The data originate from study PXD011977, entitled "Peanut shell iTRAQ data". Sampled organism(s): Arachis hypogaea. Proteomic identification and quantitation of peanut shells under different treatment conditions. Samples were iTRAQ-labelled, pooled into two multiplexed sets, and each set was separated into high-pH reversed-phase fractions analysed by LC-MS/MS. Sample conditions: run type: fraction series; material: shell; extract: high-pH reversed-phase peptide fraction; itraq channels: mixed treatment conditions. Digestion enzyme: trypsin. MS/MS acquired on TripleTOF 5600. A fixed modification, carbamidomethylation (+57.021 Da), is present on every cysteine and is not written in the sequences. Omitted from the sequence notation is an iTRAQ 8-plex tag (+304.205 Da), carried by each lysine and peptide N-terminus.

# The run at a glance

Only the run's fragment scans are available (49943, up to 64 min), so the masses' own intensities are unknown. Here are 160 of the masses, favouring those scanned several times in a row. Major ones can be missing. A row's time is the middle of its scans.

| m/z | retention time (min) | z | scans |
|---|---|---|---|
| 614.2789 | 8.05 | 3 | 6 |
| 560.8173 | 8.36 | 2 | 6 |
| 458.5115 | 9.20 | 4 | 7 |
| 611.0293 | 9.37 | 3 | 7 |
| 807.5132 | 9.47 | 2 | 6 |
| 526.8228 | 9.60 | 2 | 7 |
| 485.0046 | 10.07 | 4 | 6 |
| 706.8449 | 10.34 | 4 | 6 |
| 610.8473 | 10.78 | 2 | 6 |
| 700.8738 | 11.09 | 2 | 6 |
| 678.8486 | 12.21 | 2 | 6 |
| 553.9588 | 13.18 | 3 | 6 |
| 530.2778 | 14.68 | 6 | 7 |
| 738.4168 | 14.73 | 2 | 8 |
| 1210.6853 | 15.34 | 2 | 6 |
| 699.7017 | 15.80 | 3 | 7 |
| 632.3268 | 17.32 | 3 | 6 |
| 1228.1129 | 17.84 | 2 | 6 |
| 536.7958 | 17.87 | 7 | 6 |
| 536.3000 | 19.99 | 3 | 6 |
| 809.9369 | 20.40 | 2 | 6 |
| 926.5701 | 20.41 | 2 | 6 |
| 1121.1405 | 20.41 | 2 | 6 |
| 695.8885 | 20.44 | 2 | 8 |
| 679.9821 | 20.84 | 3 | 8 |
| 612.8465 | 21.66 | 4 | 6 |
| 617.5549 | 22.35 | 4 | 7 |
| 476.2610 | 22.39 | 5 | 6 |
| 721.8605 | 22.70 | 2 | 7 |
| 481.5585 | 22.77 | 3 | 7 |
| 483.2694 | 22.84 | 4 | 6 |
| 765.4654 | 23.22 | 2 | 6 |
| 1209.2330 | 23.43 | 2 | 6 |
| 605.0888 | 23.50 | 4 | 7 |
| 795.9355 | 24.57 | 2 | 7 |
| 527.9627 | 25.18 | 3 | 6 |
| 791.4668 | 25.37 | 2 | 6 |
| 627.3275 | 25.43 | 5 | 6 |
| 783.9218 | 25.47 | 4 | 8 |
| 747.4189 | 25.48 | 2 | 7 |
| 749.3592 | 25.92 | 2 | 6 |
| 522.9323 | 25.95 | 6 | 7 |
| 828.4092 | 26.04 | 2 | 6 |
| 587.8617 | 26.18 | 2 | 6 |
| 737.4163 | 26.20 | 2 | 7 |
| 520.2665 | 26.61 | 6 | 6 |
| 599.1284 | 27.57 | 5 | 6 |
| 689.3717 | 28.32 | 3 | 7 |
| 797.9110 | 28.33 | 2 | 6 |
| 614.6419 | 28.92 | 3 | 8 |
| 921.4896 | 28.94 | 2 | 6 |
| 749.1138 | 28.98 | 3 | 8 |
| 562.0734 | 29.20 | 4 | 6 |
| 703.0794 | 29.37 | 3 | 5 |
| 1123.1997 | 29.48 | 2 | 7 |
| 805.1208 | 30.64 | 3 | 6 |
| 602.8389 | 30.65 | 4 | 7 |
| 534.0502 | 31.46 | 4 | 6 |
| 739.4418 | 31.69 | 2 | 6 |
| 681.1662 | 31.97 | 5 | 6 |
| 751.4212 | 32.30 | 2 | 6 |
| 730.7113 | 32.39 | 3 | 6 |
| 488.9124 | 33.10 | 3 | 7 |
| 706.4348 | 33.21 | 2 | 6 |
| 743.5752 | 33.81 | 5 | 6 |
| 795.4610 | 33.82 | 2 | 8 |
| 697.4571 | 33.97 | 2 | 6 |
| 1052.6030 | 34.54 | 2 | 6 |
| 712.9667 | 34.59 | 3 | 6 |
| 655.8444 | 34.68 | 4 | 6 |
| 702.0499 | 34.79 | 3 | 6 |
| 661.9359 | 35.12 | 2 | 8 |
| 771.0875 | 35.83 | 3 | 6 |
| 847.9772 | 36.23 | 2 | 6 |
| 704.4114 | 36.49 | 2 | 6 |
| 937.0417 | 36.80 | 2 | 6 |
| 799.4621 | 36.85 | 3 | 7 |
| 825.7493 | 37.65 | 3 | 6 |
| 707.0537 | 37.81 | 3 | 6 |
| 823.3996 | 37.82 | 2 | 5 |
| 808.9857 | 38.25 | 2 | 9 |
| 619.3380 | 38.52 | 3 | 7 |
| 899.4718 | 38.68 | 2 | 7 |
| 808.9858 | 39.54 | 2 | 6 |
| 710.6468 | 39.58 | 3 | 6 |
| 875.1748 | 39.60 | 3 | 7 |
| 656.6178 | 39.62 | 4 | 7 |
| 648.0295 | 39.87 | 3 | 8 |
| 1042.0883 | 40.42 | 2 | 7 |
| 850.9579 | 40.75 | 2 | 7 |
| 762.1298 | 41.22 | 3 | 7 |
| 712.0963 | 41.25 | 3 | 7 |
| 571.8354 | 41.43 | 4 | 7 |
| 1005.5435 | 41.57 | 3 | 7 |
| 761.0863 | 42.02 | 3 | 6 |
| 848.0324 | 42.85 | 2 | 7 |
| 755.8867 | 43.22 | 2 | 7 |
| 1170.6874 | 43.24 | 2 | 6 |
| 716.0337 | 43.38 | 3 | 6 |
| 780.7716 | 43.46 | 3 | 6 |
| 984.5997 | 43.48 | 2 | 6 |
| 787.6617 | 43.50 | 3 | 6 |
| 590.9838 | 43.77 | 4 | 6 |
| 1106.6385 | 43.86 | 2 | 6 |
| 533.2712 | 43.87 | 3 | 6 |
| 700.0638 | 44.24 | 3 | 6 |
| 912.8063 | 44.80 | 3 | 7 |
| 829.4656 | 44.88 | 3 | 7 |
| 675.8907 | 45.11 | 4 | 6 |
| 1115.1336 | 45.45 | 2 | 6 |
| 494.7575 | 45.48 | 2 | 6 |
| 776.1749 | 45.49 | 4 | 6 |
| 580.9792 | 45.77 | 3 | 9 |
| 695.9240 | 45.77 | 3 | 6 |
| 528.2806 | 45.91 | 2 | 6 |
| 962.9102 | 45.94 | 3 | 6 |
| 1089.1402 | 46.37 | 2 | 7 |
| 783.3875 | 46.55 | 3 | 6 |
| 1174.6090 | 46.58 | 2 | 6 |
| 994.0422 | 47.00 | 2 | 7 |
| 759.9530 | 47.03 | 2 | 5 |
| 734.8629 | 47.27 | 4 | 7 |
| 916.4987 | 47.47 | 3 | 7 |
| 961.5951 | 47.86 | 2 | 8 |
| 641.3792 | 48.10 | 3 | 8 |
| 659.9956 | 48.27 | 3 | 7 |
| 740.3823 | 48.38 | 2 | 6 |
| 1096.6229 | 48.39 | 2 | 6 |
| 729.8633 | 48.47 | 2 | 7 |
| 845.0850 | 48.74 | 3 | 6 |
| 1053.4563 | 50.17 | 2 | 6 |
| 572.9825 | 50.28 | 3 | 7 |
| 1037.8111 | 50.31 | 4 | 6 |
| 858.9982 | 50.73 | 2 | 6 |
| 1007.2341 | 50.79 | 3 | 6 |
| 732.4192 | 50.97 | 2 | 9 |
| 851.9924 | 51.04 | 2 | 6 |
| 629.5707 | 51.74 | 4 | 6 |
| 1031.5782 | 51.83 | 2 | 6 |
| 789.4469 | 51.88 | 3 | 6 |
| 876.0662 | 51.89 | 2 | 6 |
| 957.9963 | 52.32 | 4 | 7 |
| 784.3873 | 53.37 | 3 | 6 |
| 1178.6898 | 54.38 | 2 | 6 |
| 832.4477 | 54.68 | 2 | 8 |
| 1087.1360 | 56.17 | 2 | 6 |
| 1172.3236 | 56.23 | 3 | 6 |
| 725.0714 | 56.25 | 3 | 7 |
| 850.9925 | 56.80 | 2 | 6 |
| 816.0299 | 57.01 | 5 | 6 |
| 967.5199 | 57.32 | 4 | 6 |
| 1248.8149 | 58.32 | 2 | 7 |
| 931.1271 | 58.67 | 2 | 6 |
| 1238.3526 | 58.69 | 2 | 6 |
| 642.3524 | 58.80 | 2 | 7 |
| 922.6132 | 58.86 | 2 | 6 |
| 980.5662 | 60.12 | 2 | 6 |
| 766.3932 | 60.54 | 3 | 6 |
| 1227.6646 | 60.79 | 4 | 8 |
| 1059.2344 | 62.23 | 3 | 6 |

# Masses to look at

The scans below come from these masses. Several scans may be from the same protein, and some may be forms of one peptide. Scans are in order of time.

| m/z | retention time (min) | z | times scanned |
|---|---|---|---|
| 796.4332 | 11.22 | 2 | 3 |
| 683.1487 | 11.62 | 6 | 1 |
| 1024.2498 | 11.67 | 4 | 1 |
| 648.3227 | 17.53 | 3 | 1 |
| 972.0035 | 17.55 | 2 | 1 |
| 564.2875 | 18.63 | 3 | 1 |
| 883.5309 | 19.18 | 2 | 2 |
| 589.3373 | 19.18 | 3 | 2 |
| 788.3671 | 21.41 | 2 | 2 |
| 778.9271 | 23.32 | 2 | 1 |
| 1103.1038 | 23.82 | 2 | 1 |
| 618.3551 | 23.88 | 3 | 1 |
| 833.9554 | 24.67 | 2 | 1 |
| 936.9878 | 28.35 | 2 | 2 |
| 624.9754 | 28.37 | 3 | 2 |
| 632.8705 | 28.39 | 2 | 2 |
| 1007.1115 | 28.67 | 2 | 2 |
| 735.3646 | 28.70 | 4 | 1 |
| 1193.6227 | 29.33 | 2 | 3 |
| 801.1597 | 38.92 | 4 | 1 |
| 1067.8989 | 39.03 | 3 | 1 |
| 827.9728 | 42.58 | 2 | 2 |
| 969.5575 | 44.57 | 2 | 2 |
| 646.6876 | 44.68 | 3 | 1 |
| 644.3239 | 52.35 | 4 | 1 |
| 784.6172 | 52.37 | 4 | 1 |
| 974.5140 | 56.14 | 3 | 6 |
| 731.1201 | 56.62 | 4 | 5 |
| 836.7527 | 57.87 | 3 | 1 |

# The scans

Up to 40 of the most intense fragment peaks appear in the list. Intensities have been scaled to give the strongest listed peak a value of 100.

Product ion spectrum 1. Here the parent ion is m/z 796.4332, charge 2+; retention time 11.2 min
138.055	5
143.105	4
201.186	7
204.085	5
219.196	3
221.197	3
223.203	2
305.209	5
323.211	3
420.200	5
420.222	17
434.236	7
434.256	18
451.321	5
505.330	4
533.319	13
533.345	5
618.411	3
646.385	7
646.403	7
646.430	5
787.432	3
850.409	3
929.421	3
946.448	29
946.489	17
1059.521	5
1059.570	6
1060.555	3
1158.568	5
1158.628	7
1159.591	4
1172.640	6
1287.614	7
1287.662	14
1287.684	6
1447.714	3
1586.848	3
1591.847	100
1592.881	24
Peptide call: EVLPAGSVDGSTR
Conf.: 0.90
Fragment assignments:
tag ion	305.209
y4+	420.222
b1+	434.256
a2+	505.330
b2+	533.319
a3+	618.411
b3+	646.403
precursor-H2O++	787.432
y10-NH3+	929.421
y10+	946.448
y11+	1059.521
y12+	1158.628
b9+	1172.640
precursor+	1591.847

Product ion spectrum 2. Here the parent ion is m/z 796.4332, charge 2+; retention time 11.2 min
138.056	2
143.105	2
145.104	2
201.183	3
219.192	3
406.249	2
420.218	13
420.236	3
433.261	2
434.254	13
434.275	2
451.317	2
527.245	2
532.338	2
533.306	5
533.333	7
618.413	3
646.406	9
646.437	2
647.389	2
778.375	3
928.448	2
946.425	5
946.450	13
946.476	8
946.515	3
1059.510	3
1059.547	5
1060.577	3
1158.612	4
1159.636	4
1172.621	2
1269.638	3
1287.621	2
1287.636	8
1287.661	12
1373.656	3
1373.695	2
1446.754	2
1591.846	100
Same precursor as scan 1 and at about the same time. Recurring here: that scan's b1+, b2+, b3+, y4+, y10+ and y12+.
Peptide call: EVLPAGSVDGSTR
Conf.: 0.90
Fragment assignments:
y4+	420.218
b1+	434.254
int(PAGSVD)	527.245
b2+	533.333
a3+	618.413
b3+	646.406
y8+	778.375
y10-H2O+	928.448
y10+	946.450
y11+	1059.547
y12+	1158.612

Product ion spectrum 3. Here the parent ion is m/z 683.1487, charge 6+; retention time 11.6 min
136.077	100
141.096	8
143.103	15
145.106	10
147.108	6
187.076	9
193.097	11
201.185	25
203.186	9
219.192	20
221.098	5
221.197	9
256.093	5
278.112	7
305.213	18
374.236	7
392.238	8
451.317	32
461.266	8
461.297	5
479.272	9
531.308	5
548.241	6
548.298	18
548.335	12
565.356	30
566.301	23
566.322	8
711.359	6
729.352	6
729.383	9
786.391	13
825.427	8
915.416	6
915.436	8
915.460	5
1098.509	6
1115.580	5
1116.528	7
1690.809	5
Peptide call: SSSYGESGGYGDQGGYDKPSGGGGYGESGGYNK
Conf.: 0.90
Fragment assignments:
Imm-Y	136.077
int(YN)	278.112
tag ion	305.213
b1+	392.238
y1+	451.317
b2-H2O+	461.266
b2+	479.272
b3-H2O+	548.298
y2-NH3+	548.335
y2+	565.356
b3+	566.301
b4-H2O+	711.359
b4+	729.383
b5+	786.391
y5-NH3+	825.427
b6+	915.436
b9-H2O+	1098.509
y8+	1115.580
b9+	1116.528
y15+	1690.809

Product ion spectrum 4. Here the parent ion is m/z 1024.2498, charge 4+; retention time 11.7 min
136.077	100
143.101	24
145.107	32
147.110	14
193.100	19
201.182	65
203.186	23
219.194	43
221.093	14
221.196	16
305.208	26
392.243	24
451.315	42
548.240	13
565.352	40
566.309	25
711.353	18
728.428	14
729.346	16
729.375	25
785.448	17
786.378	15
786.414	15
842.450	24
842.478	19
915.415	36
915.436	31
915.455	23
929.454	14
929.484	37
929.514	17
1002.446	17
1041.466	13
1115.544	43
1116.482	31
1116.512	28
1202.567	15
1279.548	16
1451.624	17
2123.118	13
The same neutral mass as scan 3, at another charge and at about the same time. The peaks in common include that scan's b1+, b3+, b4+, b5+, b6+, b9+, y1+ and y2+.
Peptide call: SSSYGESGGYGDQGGYDKPSGGGGYGESGGYNK
Conf.: 0.99
Fragment assignments:
Imm-Y	136.077
int(YG)	221.093
b1+	392.243
y1+	451.315
y2+	565.352
b3+	566.309
b4-H2O+	711.353
y3+	728.428
b4+	729.375
y4+	785.448
b5+	786.378
y5+	842.478
b6+	915.436
y6+	929.514
b8-H2O+	1041.466
y8+	1115.544
b9+	1116.512
b18++	1202.567
b12+	1451.624
y16+	2123.118

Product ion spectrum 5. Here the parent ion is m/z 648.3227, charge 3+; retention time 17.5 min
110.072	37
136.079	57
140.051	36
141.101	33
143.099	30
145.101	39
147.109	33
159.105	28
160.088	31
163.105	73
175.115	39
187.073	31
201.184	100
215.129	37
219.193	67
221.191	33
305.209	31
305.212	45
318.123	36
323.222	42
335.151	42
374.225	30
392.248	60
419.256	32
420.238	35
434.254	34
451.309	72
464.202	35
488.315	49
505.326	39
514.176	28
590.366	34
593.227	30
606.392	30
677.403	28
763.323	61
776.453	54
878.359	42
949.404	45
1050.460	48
Peptide call: SLTTSVTADGIEECR
Conf.: 0.99
Fragment assignments:
tag ion	305.212
y2-NH3+	318.123
y2+	335.151
b1+	392.248
b2+	505.326
y4+	593.227
b5-H2O+	776.453
y7+	878.359
y8+	949.404
y9+	1050.460

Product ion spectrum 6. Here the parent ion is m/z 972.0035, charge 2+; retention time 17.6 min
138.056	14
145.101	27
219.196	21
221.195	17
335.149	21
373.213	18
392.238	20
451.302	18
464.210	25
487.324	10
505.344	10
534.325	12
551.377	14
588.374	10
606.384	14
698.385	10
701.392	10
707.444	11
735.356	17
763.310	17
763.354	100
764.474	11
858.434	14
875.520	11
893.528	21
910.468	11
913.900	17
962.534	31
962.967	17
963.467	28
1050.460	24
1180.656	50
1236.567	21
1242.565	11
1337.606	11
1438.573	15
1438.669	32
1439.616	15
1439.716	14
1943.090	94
Same neutral mass as scan 5, at another charge and at about the same time. Shared peaks include that scan's b1+, y2+ and y9+.
Peptide call: SLTTSVTADGIEECR
Conf.: 0.99
Fragment assignments:
y2+	335.149
b1+	392.238
b2-H2O+	487.324
b3-H2O+	588.374
b3+	606.384
b4+	707.444
y6+	763.354
b6-H2O+	875.520
b6+	893.528
precursor-H2O++	962.967
precursor-NH3++	963.467
y9+	1050.460
b9+	1180.656
y11+	1236.567
y12+	1337.606
y13+	1438.669

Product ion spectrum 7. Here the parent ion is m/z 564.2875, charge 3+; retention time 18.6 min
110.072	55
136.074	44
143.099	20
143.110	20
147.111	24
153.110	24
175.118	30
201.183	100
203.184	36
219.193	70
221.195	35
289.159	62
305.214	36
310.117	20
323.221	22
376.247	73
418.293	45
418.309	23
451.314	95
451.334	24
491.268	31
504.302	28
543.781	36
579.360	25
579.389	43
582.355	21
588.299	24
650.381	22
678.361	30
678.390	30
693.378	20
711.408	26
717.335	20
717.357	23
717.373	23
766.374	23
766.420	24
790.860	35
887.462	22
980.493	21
Peptide call: AQFDVDEMK
Conf.: 0.99
Fragment assignments:
b1+	376.247
y1+	451.314
b2+	504.302
y2+	582.355
b6+	980.493

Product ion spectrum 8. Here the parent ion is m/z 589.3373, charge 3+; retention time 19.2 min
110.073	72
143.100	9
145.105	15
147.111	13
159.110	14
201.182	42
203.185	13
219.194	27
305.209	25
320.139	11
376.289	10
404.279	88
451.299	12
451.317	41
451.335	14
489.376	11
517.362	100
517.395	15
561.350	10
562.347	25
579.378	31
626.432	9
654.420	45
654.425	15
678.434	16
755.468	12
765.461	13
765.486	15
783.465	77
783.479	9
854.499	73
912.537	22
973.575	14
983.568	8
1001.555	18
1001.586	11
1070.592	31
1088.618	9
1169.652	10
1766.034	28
Peptide call: VLHEAFSVQK
Conf.: 0.99
Fragment assignments:
Imm-H	110.073
a1+	376.289
b1+	404.279
y1+	451.317
a2+	489.376
b2+	517.362
y2-NH3+	562.347
y2+	579.378
a3+	626.432
b3+	654.425
y3+	678.434
a4+	755.468
b4-H2O+	765.461
y4+	765.486
b4+	783.465
b5+	854.499
y5+	912.537
a6+	973.575
y6+	983.568
b6+	1001.586
b7-H2O+	1070.592
b7+	1088.618
b8-H2O+	1169.652
precursor+	1766.034

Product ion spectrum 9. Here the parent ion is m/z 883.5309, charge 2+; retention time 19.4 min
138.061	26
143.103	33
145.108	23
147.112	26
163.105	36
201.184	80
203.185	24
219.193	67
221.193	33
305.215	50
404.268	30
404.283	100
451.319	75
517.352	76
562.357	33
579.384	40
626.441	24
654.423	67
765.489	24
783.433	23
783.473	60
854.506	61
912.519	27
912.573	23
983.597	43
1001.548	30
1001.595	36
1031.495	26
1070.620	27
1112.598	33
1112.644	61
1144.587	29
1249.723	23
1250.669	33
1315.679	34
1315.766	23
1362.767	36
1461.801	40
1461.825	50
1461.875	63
The same neutral mass as scan 8, in a different charge state and at about the same time. The peaks in common include scan 8's b1+, b3+, b4+, b5+, b6+, y1+, y2+ and y4+.
Peptide call: VLHEAFSVQK
Conf.: 0.99
Fragment assignments:
tag ion	305.215
b1+	404.283
y1+	451.319
y2-NH3+	562.357
y2+	579.384
a3+	626.441
b3+	654.423
y4+	765.489
b4+	783.473
b5+	854.506
y6+	983.597
b6+	1001.595
b7-H2O+	1070.620
y7+	1112.644
y9+	1362.767

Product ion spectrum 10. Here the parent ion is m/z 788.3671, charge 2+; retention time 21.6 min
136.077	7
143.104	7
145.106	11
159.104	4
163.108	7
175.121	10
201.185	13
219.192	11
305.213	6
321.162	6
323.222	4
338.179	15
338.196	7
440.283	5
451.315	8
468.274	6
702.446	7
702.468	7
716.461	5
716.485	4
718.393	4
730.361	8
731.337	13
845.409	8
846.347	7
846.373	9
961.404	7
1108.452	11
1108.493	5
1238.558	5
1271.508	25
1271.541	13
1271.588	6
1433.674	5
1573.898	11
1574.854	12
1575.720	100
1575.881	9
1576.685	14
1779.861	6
Peptide call: YFDDTYEYR
Conf.: 0.99
Fragment assignments:
Imm-Y	136.077
y1+	175.121
tag ion	305.213
y2+	338.179
a1+	440.283
b1+	468.274
b3+	730.361
y5+	731.337
b4+	845.409
y6+	846.373
y7+	961.404
y8+	1108.452
b7+	1238.558

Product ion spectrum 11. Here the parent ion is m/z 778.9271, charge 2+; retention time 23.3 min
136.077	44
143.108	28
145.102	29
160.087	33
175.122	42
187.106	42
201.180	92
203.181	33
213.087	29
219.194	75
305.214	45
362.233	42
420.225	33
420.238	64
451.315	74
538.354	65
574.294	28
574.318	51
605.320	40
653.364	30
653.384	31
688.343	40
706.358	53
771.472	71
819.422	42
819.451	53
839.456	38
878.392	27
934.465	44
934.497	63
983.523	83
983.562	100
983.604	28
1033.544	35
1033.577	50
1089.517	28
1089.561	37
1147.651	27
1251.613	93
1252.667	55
Peptide call: GPDPDLVAIAER
Conf.: 0.80
Other possibilities: GGEGAVEDSK (prob. 0.05)
Another sequence also explains some of the peaks.
Fragment assignments (best match):
y1+	175.122
tag ion	305.214
b1+	362.233
b3+	574.318
b4-H2O+	653.364
y7+	771.472
y9+	983.562

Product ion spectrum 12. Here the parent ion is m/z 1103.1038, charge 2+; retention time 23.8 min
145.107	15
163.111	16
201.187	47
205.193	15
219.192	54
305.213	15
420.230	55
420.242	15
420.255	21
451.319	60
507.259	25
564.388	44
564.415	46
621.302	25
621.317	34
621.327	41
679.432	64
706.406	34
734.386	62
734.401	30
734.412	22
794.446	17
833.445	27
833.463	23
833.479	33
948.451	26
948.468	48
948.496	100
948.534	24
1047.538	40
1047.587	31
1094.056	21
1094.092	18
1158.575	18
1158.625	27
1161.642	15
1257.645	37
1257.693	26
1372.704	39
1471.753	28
Peptide call: DSNIVDVNSYDDLK
Conf.: 0.99
Fragment assignments:
tag ion	305.213
b1+	420.242
y1+	451.319
b3+	621.317
y3+	679.432
a4+	706.406
b4+	734.401
y4+	794.446
b5+	833.463
b6+	948.496
precursor-H2O++	1094.056
y7+	1158.575
y8+	1257.645
y9+	1372.704
y10+	1471.753

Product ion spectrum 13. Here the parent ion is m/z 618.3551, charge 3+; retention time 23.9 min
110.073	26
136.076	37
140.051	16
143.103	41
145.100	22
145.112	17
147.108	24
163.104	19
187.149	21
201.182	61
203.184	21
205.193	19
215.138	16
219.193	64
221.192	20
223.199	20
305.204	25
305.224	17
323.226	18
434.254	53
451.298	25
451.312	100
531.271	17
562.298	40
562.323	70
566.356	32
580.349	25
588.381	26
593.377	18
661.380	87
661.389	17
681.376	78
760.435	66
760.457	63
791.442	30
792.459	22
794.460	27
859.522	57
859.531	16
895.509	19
Peptide call: EQVVVVTIDDK
Conf.: 0.99
Fragment assignments:
int(TI)	215.138
b1+	434.254
y1+	451.312
b2+	562.323
y2+	566.356
b3+	661.380
y3+	681.376
b4+	760.457
y4+	794.460
b5+	859.522
y5+	895.509

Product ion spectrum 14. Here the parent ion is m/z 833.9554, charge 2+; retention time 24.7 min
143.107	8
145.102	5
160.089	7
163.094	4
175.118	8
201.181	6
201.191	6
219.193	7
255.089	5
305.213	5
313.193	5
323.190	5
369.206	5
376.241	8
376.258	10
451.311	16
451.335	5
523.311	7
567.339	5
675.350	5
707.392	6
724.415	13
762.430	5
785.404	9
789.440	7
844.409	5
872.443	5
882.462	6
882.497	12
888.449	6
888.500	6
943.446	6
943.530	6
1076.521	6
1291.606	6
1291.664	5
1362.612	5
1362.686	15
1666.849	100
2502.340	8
Peptide call: AFFDSAPPLQNR
Conf.: 0.99
Fragment assignments:
y1+	175.118
tag ion	305.213
b1+	376.241
b2+	523.311
y6-NH3+	707.392
y6+	724.415
b4+	785.404
b5+	872.443
y8+	882.462
y11+	1291.664

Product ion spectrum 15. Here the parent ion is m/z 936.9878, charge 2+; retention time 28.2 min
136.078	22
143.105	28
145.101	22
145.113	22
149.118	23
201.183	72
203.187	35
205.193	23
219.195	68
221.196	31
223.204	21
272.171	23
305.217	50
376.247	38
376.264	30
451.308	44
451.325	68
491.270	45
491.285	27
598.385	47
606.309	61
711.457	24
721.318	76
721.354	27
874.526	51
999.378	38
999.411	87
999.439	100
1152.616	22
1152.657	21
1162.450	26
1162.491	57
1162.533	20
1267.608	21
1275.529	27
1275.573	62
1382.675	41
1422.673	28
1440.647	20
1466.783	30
Peptide call: ADDDYDYLFK
Conf.: 0.99
Fragment assignments:
Imm-Y	136.078
b1+	376.247
y1+	451.325
b2+	491.270
y2+	598.385
b3+	606.309
y3+	711.457
b4+	721.318
y4+	874.526
b6+	999.411
y6+	1152.616
b7+	1162.491
b8+	1275.573
y8+	1382.675

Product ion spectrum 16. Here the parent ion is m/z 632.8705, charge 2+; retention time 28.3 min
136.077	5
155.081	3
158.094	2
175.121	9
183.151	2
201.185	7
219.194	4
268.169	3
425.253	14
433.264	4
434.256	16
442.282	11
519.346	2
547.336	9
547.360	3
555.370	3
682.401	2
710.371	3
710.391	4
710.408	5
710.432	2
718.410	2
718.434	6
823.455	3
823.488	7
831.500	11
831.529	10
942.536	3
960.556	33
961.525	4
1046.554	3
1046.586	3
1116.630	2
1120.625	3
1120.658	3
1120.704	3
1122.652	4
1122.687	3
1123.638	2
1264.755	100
Peptide call: ELYLPGLR
Conf.: 0.99
Fragment assignments:
Imm-Y	136.077
y1-NH3+	158.094
y1+	175.121
int(LPG)	268.169
y4-NH3+	425.253
b1+	434.256
y4+	442.282
a2+	519.346
b2+	547.336
y5+	555.370
a3+	682.401
b3+	710.408
y6+	718.434
b4+	823.488
y7+	831.500

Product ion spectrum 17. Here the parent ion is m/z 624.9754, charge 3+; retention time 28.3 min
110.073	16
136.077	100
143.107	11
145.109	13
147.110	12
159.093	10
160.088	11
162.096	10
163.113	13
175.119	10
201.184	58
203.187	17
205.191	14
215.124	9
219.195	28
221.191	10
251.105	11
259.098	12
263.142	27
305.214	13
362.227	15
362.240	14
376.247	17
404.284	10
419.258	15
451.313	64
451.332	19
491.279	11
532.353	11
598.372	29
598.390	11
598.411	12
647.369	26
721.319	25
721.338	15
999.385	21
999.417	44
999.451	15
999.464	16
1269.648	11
Same neutral mass as scan 15, at another charge and at about the same time. Shared peaks include that scan's b1+, b2+, b6+, y1+ and y2+.
Peptide call: ADDDYDYLFK
Conf.: 0.99
Fragment assignments:
Imm-Y	136.077
tag ion	305.214
b1+	376.247
y1+	451.313
b2+	491.279
y2+	598.390
b4+	721.338
b6+	999.417

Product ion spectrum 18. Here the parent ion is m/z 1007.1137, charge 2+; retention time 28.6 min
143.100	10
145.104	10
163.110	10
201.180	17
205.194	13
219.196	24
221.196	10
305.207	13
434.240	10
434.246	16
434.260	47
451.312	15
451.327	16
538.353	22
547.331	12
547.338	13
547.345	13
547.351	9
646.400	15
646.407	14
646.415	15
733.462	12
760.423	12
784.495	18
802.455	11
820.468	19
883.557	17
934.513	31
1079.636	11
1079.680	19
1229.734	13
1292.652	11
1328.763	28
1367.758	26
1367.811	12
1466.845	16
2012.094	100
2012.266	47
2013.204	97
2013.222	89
Peptide call: EIVSSNPVVVFSK
Conf.: 0.99
Fragment assignments:
b1+	434.260
y1+	451.312
y2+	538.353
b2+	547.338
b3+	646.407
y4+	784.495
b5-H2O+	802.455
b5+	820.468
y5+	883.557
b6+	934.513
y7+	1079.680
b10+	1328.763
y10+	1367.758
y11+	1466.845

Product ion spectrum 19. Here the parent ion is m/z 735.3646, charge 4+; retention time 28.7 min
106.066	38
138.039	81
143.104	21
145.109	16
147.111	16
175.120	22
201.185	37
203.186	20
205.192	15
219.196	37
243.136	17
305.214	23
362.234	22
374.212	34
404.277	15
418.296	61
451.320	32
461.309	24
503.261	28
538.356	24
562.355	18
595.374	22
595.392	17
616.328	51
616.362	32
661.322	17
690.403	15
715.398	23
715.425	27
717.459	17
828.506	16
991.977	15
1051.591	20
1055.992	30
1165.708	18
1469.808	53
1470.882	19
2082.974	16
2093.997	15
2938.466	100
Peptide call: LRPESYRDEWDDDELVLEAQR
Conf.: 0.90
Fragment assignments:
y1+	175.120
tag ion	305.214
y3+	374.212
b1+	418.296
y4+	503.261
b13+++	661.322
y6+	715.398
y7+	828.506
b14++	1055.992
precursor+	2938.466

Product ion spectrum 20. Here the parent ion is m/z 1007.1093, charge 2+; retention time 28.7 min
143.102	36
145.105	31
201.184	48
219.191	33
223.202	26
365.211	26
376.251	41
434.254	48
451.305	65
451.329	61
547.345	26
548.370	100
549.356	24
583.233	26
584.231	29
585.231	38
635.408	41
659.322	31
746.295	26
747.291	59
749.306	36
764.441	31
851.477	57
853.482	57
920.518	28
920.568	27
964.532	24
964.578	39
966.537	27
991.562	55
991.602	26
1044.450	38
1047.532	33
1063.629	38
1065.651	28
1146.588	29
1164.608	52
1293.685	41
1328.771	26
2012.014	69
The same precursor as scan 18 and at about the same time. The peaks in common include scan 18's b1+, b2+ and b10+.
Peptide call: EIVSSNPVVVFSK
Conf.: 0.90
Fragment assignments:
b1+	434.254
b2+	547.345
b10+	1328.771

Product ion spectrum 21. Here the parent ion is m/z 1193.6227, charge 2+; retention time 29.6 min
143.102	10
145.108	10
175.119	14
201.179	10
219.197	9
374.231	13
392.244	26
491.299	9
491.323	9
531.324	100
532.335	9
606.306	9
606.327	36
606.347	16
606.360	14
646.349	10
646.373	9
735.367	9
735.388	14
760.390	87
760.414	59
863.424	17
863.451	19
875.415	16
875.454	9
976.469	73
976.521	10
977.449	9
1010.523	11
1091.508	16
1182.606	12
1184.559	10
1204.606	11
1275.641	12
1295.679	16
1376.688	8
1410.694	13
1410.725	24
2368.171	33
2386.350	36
Peptide call: no reliable match

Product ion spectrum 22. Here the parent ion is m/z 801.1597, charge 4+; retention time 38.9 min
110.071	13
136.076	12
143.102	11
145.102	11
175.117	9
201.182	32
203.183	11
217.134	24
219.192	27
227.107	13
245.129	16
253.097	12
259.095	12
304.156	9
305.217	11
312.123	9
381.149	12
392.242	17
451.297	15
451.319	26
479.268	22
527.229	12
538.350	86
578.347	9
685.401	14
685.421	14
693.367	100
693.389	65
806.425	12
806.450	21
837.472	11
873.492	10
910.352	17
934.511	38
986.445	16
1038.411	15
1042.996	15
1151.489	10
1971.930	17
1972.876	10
Peptide call: SSVDIQPEWNMHDQIPFSTFSK
Conf.: 0.99
Fragment assignments:
Imm-H	110.071
int(PF-CO)	217.134
int(PF)	245.129
int(HDQ)	381.149
b1+	392.242
y1+	451.319
b2+	479.268
y2+	538.350
b3+	578.347
y3+	685.421
b4+	693.367
b5+	806.450
y5+	873.492
b6+	934.511
b14++	986.445
b15++	1042.996
b14+	1971.930

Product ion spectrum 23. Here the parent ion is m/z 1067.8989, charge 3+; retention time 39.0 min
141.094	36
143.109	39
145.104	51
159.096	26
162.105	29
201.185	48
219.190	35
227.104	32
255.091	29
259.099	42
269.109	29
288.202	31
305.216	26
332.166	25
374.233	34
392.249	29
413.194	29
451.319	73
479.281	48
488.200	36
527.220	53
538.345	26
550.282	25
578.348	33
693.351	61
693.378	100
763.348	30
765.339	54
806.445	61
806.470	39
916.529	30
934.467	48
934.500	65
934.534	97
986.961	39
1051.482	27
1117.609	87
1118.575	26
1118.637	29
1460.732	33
The same neutral mass as scan 22, at another charge and at about the same time. The peaks in common include that scan's b1+, b3+, b4+, b5+, b6+, y1+ and y2+.
Peptide call: SSVDIQPEWNMHDQIPFSTFSK
Conf.: 0.90
Fragment assignments:
b1+	392.249
y1+	451.319
b2+	479.281
y2+	538.345
b3+	578.348
b4+	693.378
b5+	806.445
b6+	934.500
y7+	1117.609
b10+	1460.732

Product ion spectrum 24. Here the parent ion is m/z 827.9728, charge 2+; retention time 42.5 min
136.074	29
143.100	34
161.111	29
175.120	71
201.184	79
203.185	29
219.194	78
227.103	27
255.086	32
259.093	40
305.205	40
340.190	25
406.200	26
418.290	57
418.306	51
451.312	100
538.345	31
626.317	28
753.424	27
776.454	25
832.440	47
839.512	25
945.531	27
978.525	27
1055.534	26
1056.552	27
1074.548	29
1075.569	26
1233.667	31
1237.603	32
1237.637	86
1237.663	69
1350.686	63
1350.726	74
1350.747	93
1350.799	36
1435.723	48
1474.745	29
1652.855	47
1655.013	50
Peptide call: LYEIQSSLLER
Conf.: 0.90
Fragment assignments:
Imm-Y	136.074
y1+	175.120
b1+	418.290
y7+	832.440
y8+	945.531
y9-H2O+	1056.552
y10+	1237.637

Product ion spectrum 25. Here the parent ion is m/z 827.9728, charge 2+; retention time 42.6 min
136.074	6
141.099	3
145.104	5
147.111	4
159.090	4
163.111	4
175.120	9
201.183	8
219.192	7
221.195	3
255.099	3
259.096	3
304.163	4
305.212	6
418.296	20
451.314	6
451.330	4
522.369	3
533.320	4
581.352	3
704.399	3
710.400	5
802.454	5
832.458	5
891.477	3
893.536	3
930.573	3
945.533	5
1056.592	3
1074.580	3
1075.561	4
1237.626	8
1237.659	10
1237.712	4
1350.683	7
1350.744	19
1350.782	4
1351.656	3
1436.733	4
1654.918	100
The same precursor as scan 24 and at about the same time. Shared peaks include scan 24's b1+, y1+, y7+, y8+ and y10+.
Peptide call: LYEIQSSLLER
Conf.: 0.99
Fragment assignments:
Imm-Y	136.074
y1+	175.120
y2+	304.163
tag ion	305.212
b1+	418.296
b2+	581.352
y6+	704.399
b3+	710.400
y7+	832.458
y8+	945.533
y9+	1074.580
y10+	1237.626

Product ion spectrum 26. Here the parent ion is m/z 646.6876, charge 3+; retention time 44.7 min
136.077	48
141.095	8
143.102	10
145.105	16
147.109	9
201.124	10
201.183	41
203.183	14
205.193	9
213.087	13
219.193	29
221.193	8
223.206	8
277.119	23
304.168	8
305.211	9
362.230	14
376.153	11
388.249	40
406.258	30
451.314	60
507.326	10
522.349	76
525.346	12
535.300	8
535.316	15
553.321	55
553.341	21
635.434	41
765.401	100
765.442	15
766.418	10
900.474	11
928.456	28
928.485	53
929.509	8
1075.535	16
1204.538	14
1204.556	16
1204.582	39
Peptide call: TFPDYFEVLAK
Conf.: 0.99
Fragment assignments:
Imm-Y	136.077
int(PD)	213.087
tag ion	305.211
b1+	406.258
y1+	451.314
y2+	522.349
b2-H2O+	535.316
b2+	553.321
y3+	635.434
b4+	765.401
a5+	900.474
b5+	928.485
b6+	1075.535
b7+	1204.582

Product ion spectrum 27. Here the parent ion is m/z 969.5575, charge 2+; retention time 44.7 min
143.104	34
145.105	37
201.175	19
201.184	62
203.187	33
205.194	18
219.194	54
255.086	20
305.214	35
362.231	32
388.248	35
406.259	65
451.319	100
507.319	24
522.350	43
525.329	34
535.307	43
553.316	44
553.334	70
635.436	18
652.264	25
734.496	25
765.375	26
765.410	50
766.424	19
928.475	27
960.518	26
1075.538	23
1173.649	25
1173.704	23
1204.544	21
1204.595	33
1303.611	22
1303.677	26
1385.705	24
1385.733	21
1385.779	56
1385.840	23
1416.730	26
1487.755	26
Same neutral mass as scan 26, at another charge and at about the same time. Shared peaks include that scan's b2+, b4+, b5+, b6+, b7+, y1+, y2+ and y3+.
Peptide call: TFPDYFEVLAK
Conf.: 0.99
Fragment assignments:
tag ion	305.214
b1+	406.259
y1+	451.319
y2+	522.350
a2+	525.329
b2+	553.334
y3+	635.436
int(PDYFE)	652.264
y4+	734.496
b4+	765.410
b5+	928.475
b6+	1075.538
y7+	1173.704
b7+	1204.595
b8+	1303.677
y9+	1385.779
b9+	1416.730
b10+	1487.755

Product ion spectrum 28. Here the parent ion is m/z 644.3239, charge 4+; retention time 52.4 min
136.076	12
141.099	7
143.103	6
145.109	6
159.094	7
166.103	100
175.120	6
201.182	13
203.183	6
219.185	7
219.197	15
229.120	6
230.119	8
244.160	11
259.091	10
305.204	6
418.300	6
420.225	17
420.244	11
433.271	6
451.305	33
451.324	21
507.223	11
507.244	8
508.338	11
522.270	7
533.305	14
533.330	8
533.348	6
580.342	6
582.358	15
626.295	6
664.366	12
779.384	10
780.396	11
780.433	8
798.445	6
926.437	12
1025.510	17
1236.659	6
Peptide call: DIMDM(+15.99)VLVTQYFDTMK
Conf.: 0.65
Other possibilities: DIM(+15.99)DMVLVTQYFDTMK (prob. 0.30)
Localization is not certain.
Fragment assignments (best match):
Imm-Y	136.076
b1+	420.244
y1+	451.324
b2+	533.330
y2+	582.358
b3+	664.366
b4+	779.384
y4-H2O+	780.433
y4+	798.445
b5+	926.437
b6+	1025.510
y7+	1236.659

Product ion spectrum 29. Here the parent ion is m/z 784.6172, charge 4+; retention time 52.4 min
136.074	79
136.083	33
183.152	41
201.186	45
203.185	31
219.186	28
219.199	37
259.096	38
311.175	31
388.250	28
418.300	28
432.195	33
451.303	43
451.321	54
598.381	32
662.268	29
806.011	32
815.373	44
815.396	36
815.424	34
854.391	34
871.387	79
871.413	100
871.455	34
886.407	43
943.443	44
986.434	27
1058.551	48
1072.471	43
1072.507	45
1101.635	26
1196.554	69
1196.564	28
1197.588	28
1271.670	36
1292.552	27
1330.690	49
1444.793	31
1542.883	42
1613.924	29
Peptide call: TYMDAGEYGFGLQAMPLDPLNDCPR
Conf.: 0.90
Fragment assignments:
Imm-Y	136.074
y3+	432.195
b4+	815.396
y7-NH3+	854.391
y7+	871.413
b6+	943.443
y8+	986.434
b7+	1072.507
y10+	1196.564
b9+	1292.552

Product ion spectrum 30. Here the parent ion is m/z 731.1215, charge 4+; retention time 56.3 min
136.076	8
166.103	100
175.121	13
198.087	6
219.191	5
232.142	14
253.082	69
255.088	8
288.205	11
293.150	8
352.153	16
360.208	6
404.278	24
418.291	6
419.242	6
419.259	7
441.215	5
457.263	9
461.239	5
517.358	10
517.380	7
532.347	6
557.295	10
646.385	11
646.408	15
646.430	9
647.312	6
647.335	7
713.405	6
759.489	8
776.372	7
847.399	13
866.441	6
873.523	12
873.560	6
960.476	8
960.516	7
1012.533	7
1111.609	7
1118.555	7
Peptide call: VIELNTEADGSEIQSALAEWTGQR
Conf.: 0.99
Fragment assignments:
y1+	175.121
b1+	404.278
y4+	461.239
b2+	517.358
b3+	646.408
y5+	647.335
b4+	759.489
y6+	776.372
y7+	847.399
b5+	873.523
y8+	960.476
y10+	1118.555

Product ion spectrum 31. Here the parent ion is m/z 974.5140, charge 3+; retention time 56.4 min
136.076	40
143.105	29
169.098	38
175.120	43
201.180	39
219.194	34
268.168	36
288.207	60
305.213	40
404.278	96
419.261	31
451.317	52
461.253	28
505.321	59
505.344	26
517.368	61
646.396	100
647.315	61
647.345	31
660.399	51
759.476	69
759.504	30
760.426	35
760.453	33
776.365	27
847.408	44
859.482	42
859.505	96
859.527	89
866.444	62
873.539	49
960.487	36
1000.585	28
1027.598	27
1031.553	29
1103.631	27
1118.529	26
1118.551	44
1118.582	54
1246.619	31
Same neutral mass as scan 30, in a different charge state and at about the same time. Shared peaks include that scan's b3+, b4+, b5+, y1+, y6+, y7+, y8+ and y10+.
Peptide call: VIELNTEADGSEIQSALAEWTGQR
Conf.: 0.99
Fragment assignments:
y1+	175.120
tag ion	305.213
b1+	404.278
y4+	461.253
b2+	517.368
b3+	646.396
y5+	647.315
b4+	759.504
y6+	776.365
y7+	847.408
b5+	873.539
y8+	960.487
b7+	1103.631
y10+	1118.551
y11+	1246.619

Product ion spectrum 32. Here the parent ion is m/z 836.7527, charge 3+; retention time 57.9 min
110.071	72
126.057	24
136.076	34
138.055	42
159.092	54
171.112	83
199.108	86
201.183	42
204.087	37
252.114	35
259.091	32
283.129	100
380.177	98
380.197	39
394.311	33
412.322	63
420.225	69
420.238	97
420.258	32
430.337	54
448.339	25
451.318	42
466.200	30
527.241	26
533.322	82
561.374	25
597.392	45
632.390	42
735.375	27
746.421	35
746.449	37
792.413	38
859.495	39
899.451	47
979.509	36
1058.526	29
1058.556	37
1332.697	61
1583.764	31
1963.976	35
Peptide call: DIVGGLESWAHNVDPSFPTY
Conf.: 0.99
Fragment assignments:
Imm-H	110.071
Imm-Y	136.076
Imm-W	159.092
int(GL)	171.112
int(PT)	199.108
y2+	283.129
y3+	380.177
b1+	420.238
int(HNVD)	466.200
y4+	527.241
b2+	533.322
b3+	632.390
b11++	735.375
b5+	746.421
b12++	792.413
b14++	899.451
b10+	1332.697
b16-H2O+	1963.976

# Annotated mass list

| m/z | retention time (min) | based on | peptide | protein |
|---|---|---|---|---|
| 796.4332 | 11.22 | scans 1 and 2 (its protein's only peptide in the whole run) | EVLPAGSVDGSTR | Protein kinase domain-containing protein (A0A445CBV1) (rests on one peptide) |
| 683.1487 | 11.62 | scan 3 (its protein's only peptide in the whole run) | SSSYGESGGYGDQGGYDKPSGGGGYGESGGYNK | Abscisic stress-ripening protein (A0A444XUG3) (rests on one peptide) |
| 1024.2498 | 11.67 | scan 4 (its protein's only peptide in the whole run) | SSSYGESGGYGDQGGYDKPSGGGGYGESGGYNK | Abscisic stress-ripening protein (A0A444XUG3) (rests on one peptide) |
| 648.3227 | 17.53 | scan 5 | SLTTSVTADGIEECR | Acyl-coenzyme A oxidase (A0A445AS59) |
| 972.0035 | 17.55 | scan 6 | SLTTSVTADGIEECR | Acyl-coenzyme A oxidase (A0A445AS59) |
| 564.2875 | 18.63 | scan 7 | AQFDVDEMK | Acyl-coenzyme A oxidase (A0A445AS59) |
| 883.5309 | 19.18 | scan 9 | VLHEAFSVQK | Adenylyl cyclase-associated protein (A0A445CE54) |
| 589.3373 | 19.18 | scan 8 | VLHEAFSVQK | Adenylyl cyclase-associated protein (A0A445CE54) |
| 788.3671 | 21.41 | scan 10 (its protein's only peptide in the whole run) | YFDDTYEYR | Cyclin-dependent kinases regulatory subunit (A0A445AA73) (rests on one peptide) |
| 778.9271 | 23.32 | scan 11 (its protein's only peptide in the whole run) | GPDPDLVAIAER (uncertain) | NBP35, if the peptide is right (rests on one peptide) |
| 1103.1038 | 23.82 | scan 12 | DSNIVDVNSYDDLK | proline--tRNA ligase (A0A445C6W4) |
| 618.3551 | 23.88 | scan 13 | EQVVVVTIDDK | DNA/pantothenate metabolism flavoprotein C-terminal domain-containing protein (A0A445A2K1) |
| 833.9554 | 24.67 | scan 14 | AFFDSAPPLQNR | DNA/pantothenate metabolism flavoprotein C-terminal domain-containing protein (A0A445A2K1) |
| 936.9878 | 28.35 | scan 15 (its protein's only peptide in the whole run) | ADDDYDYLFK | Ras-related protein RABA1f (A0A444ZWG8) (rests on one peptide) |
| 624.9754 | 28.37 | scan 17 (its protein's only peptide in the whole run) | ADDDYDYLFK | Ras-related protein RABA1f (A0A444ZWG8) (rests on one peptide) |
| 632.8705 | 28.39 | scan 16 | ELYLPGLR | Adenylyl cyclase-associated protein (A0A445CE54) |
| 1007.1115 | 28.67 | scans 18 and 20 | EIVSSNPVVVFSK | Glutaredoxin (A0A445CUP0) |
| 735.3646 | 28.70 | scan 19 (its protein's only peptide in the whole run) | LRPESYRDEWDDDELVLEAQR | Flavin-containing monooxygenase (A0A445D9N0) (rests on one peptide) |
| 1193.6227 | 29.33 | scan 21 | not assigned | - |
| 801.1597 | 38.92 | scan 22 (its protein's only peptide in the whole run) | SSVDIQPEWNMHDQIPFSTFSK | Eukaryotic translation initiation factor 3 subunit D (A0A444WYH7) (rests on one peptide) |
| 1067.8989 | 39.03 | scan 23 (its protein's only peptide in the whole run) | SSVDIQPEWNMHDQIPFSTFSK | Eukaryotic translation initiation factor 3 subunit D (A0A444WYH7) (rests on one peptide) |
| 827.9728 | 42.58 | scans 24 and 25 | LYEIQSSLLER | proline--tRNA ligase (A0A445C6W4) |
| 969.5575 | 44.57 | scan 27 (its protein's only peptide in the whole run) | TFPDYFEVLAK | 3-phosphoshikimate 1-carboxyvinyltransferase (A0A445E9D3) (rests on one peptide) |
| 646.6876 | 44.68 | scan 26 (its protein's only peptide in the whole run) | TFPDYFEVLAK | 3-phosphoshikimate 1-carboxyvinyltransferase (A0A445E9D3) (rests on one peptide) |
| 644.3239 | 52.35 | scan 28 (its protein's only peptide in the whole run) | DIMDM(+15.99)VLVTQYFDTMK (site uncertain) | Band 7 domain-containing protein (A0A445DBZ0) (rests on one peptide) |
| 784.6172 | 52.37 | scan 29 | TYMDAGEYGFGLQAMPLDPLNDCPR | Amine oxidase (A0A445BZ60) |
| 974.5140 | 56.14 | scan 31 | VIELNTEADGSEIQSALAEWTGQR | Glutaredoxin (A0A445CUP0) |
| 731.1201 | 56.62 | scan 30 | VIELNTEADGSEIQSALAEWTGQR | Glutaredoxin (A0A445CUP0) |
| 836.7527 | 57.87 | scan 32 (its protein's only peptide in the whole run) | DIVGGLESWAHNVDPSFPTY | MOCS3 (rests on one peptide) |

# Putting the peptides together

- Scans 5, 6 and 7: 2 peptides of Acyl-coenzyme A oxidase (Ahy_B01g053646, A0A445AS59). These scans cover residues 14-22 and 382-396 of its 664 residues.
- Scans 8, 9 and 16: 2 peptides of Adenylyl cyclase-associated protein (Ahy_A07g035569, A0A445CE54). These scans cover residues 76-85 and 194-201 of its 470 residues.
- Scans 12, 24 and 25: 2 peptides of proline--tRNA ligase (Ahy_A07g032442, A0A445C6W4). These scans cover residues 456-466 and 472-485 of its 547 residues.
- Scans 13 and 14: 2 peptides of DNA/pantothenate metabolism flavoprotein C-terminal domain-containing protein (Ahy_B03g065876, A0A445A2K1). These scans cover residues 20-31 and 280-290 of its 327 residues.
- Scans 18, 20, 30 and 31: 2 peptides of Glutaredoxin (Ahy_A06g029944, A0A445CUP0). These scans cover residues 8-20 and 42-65 of its 209 residues.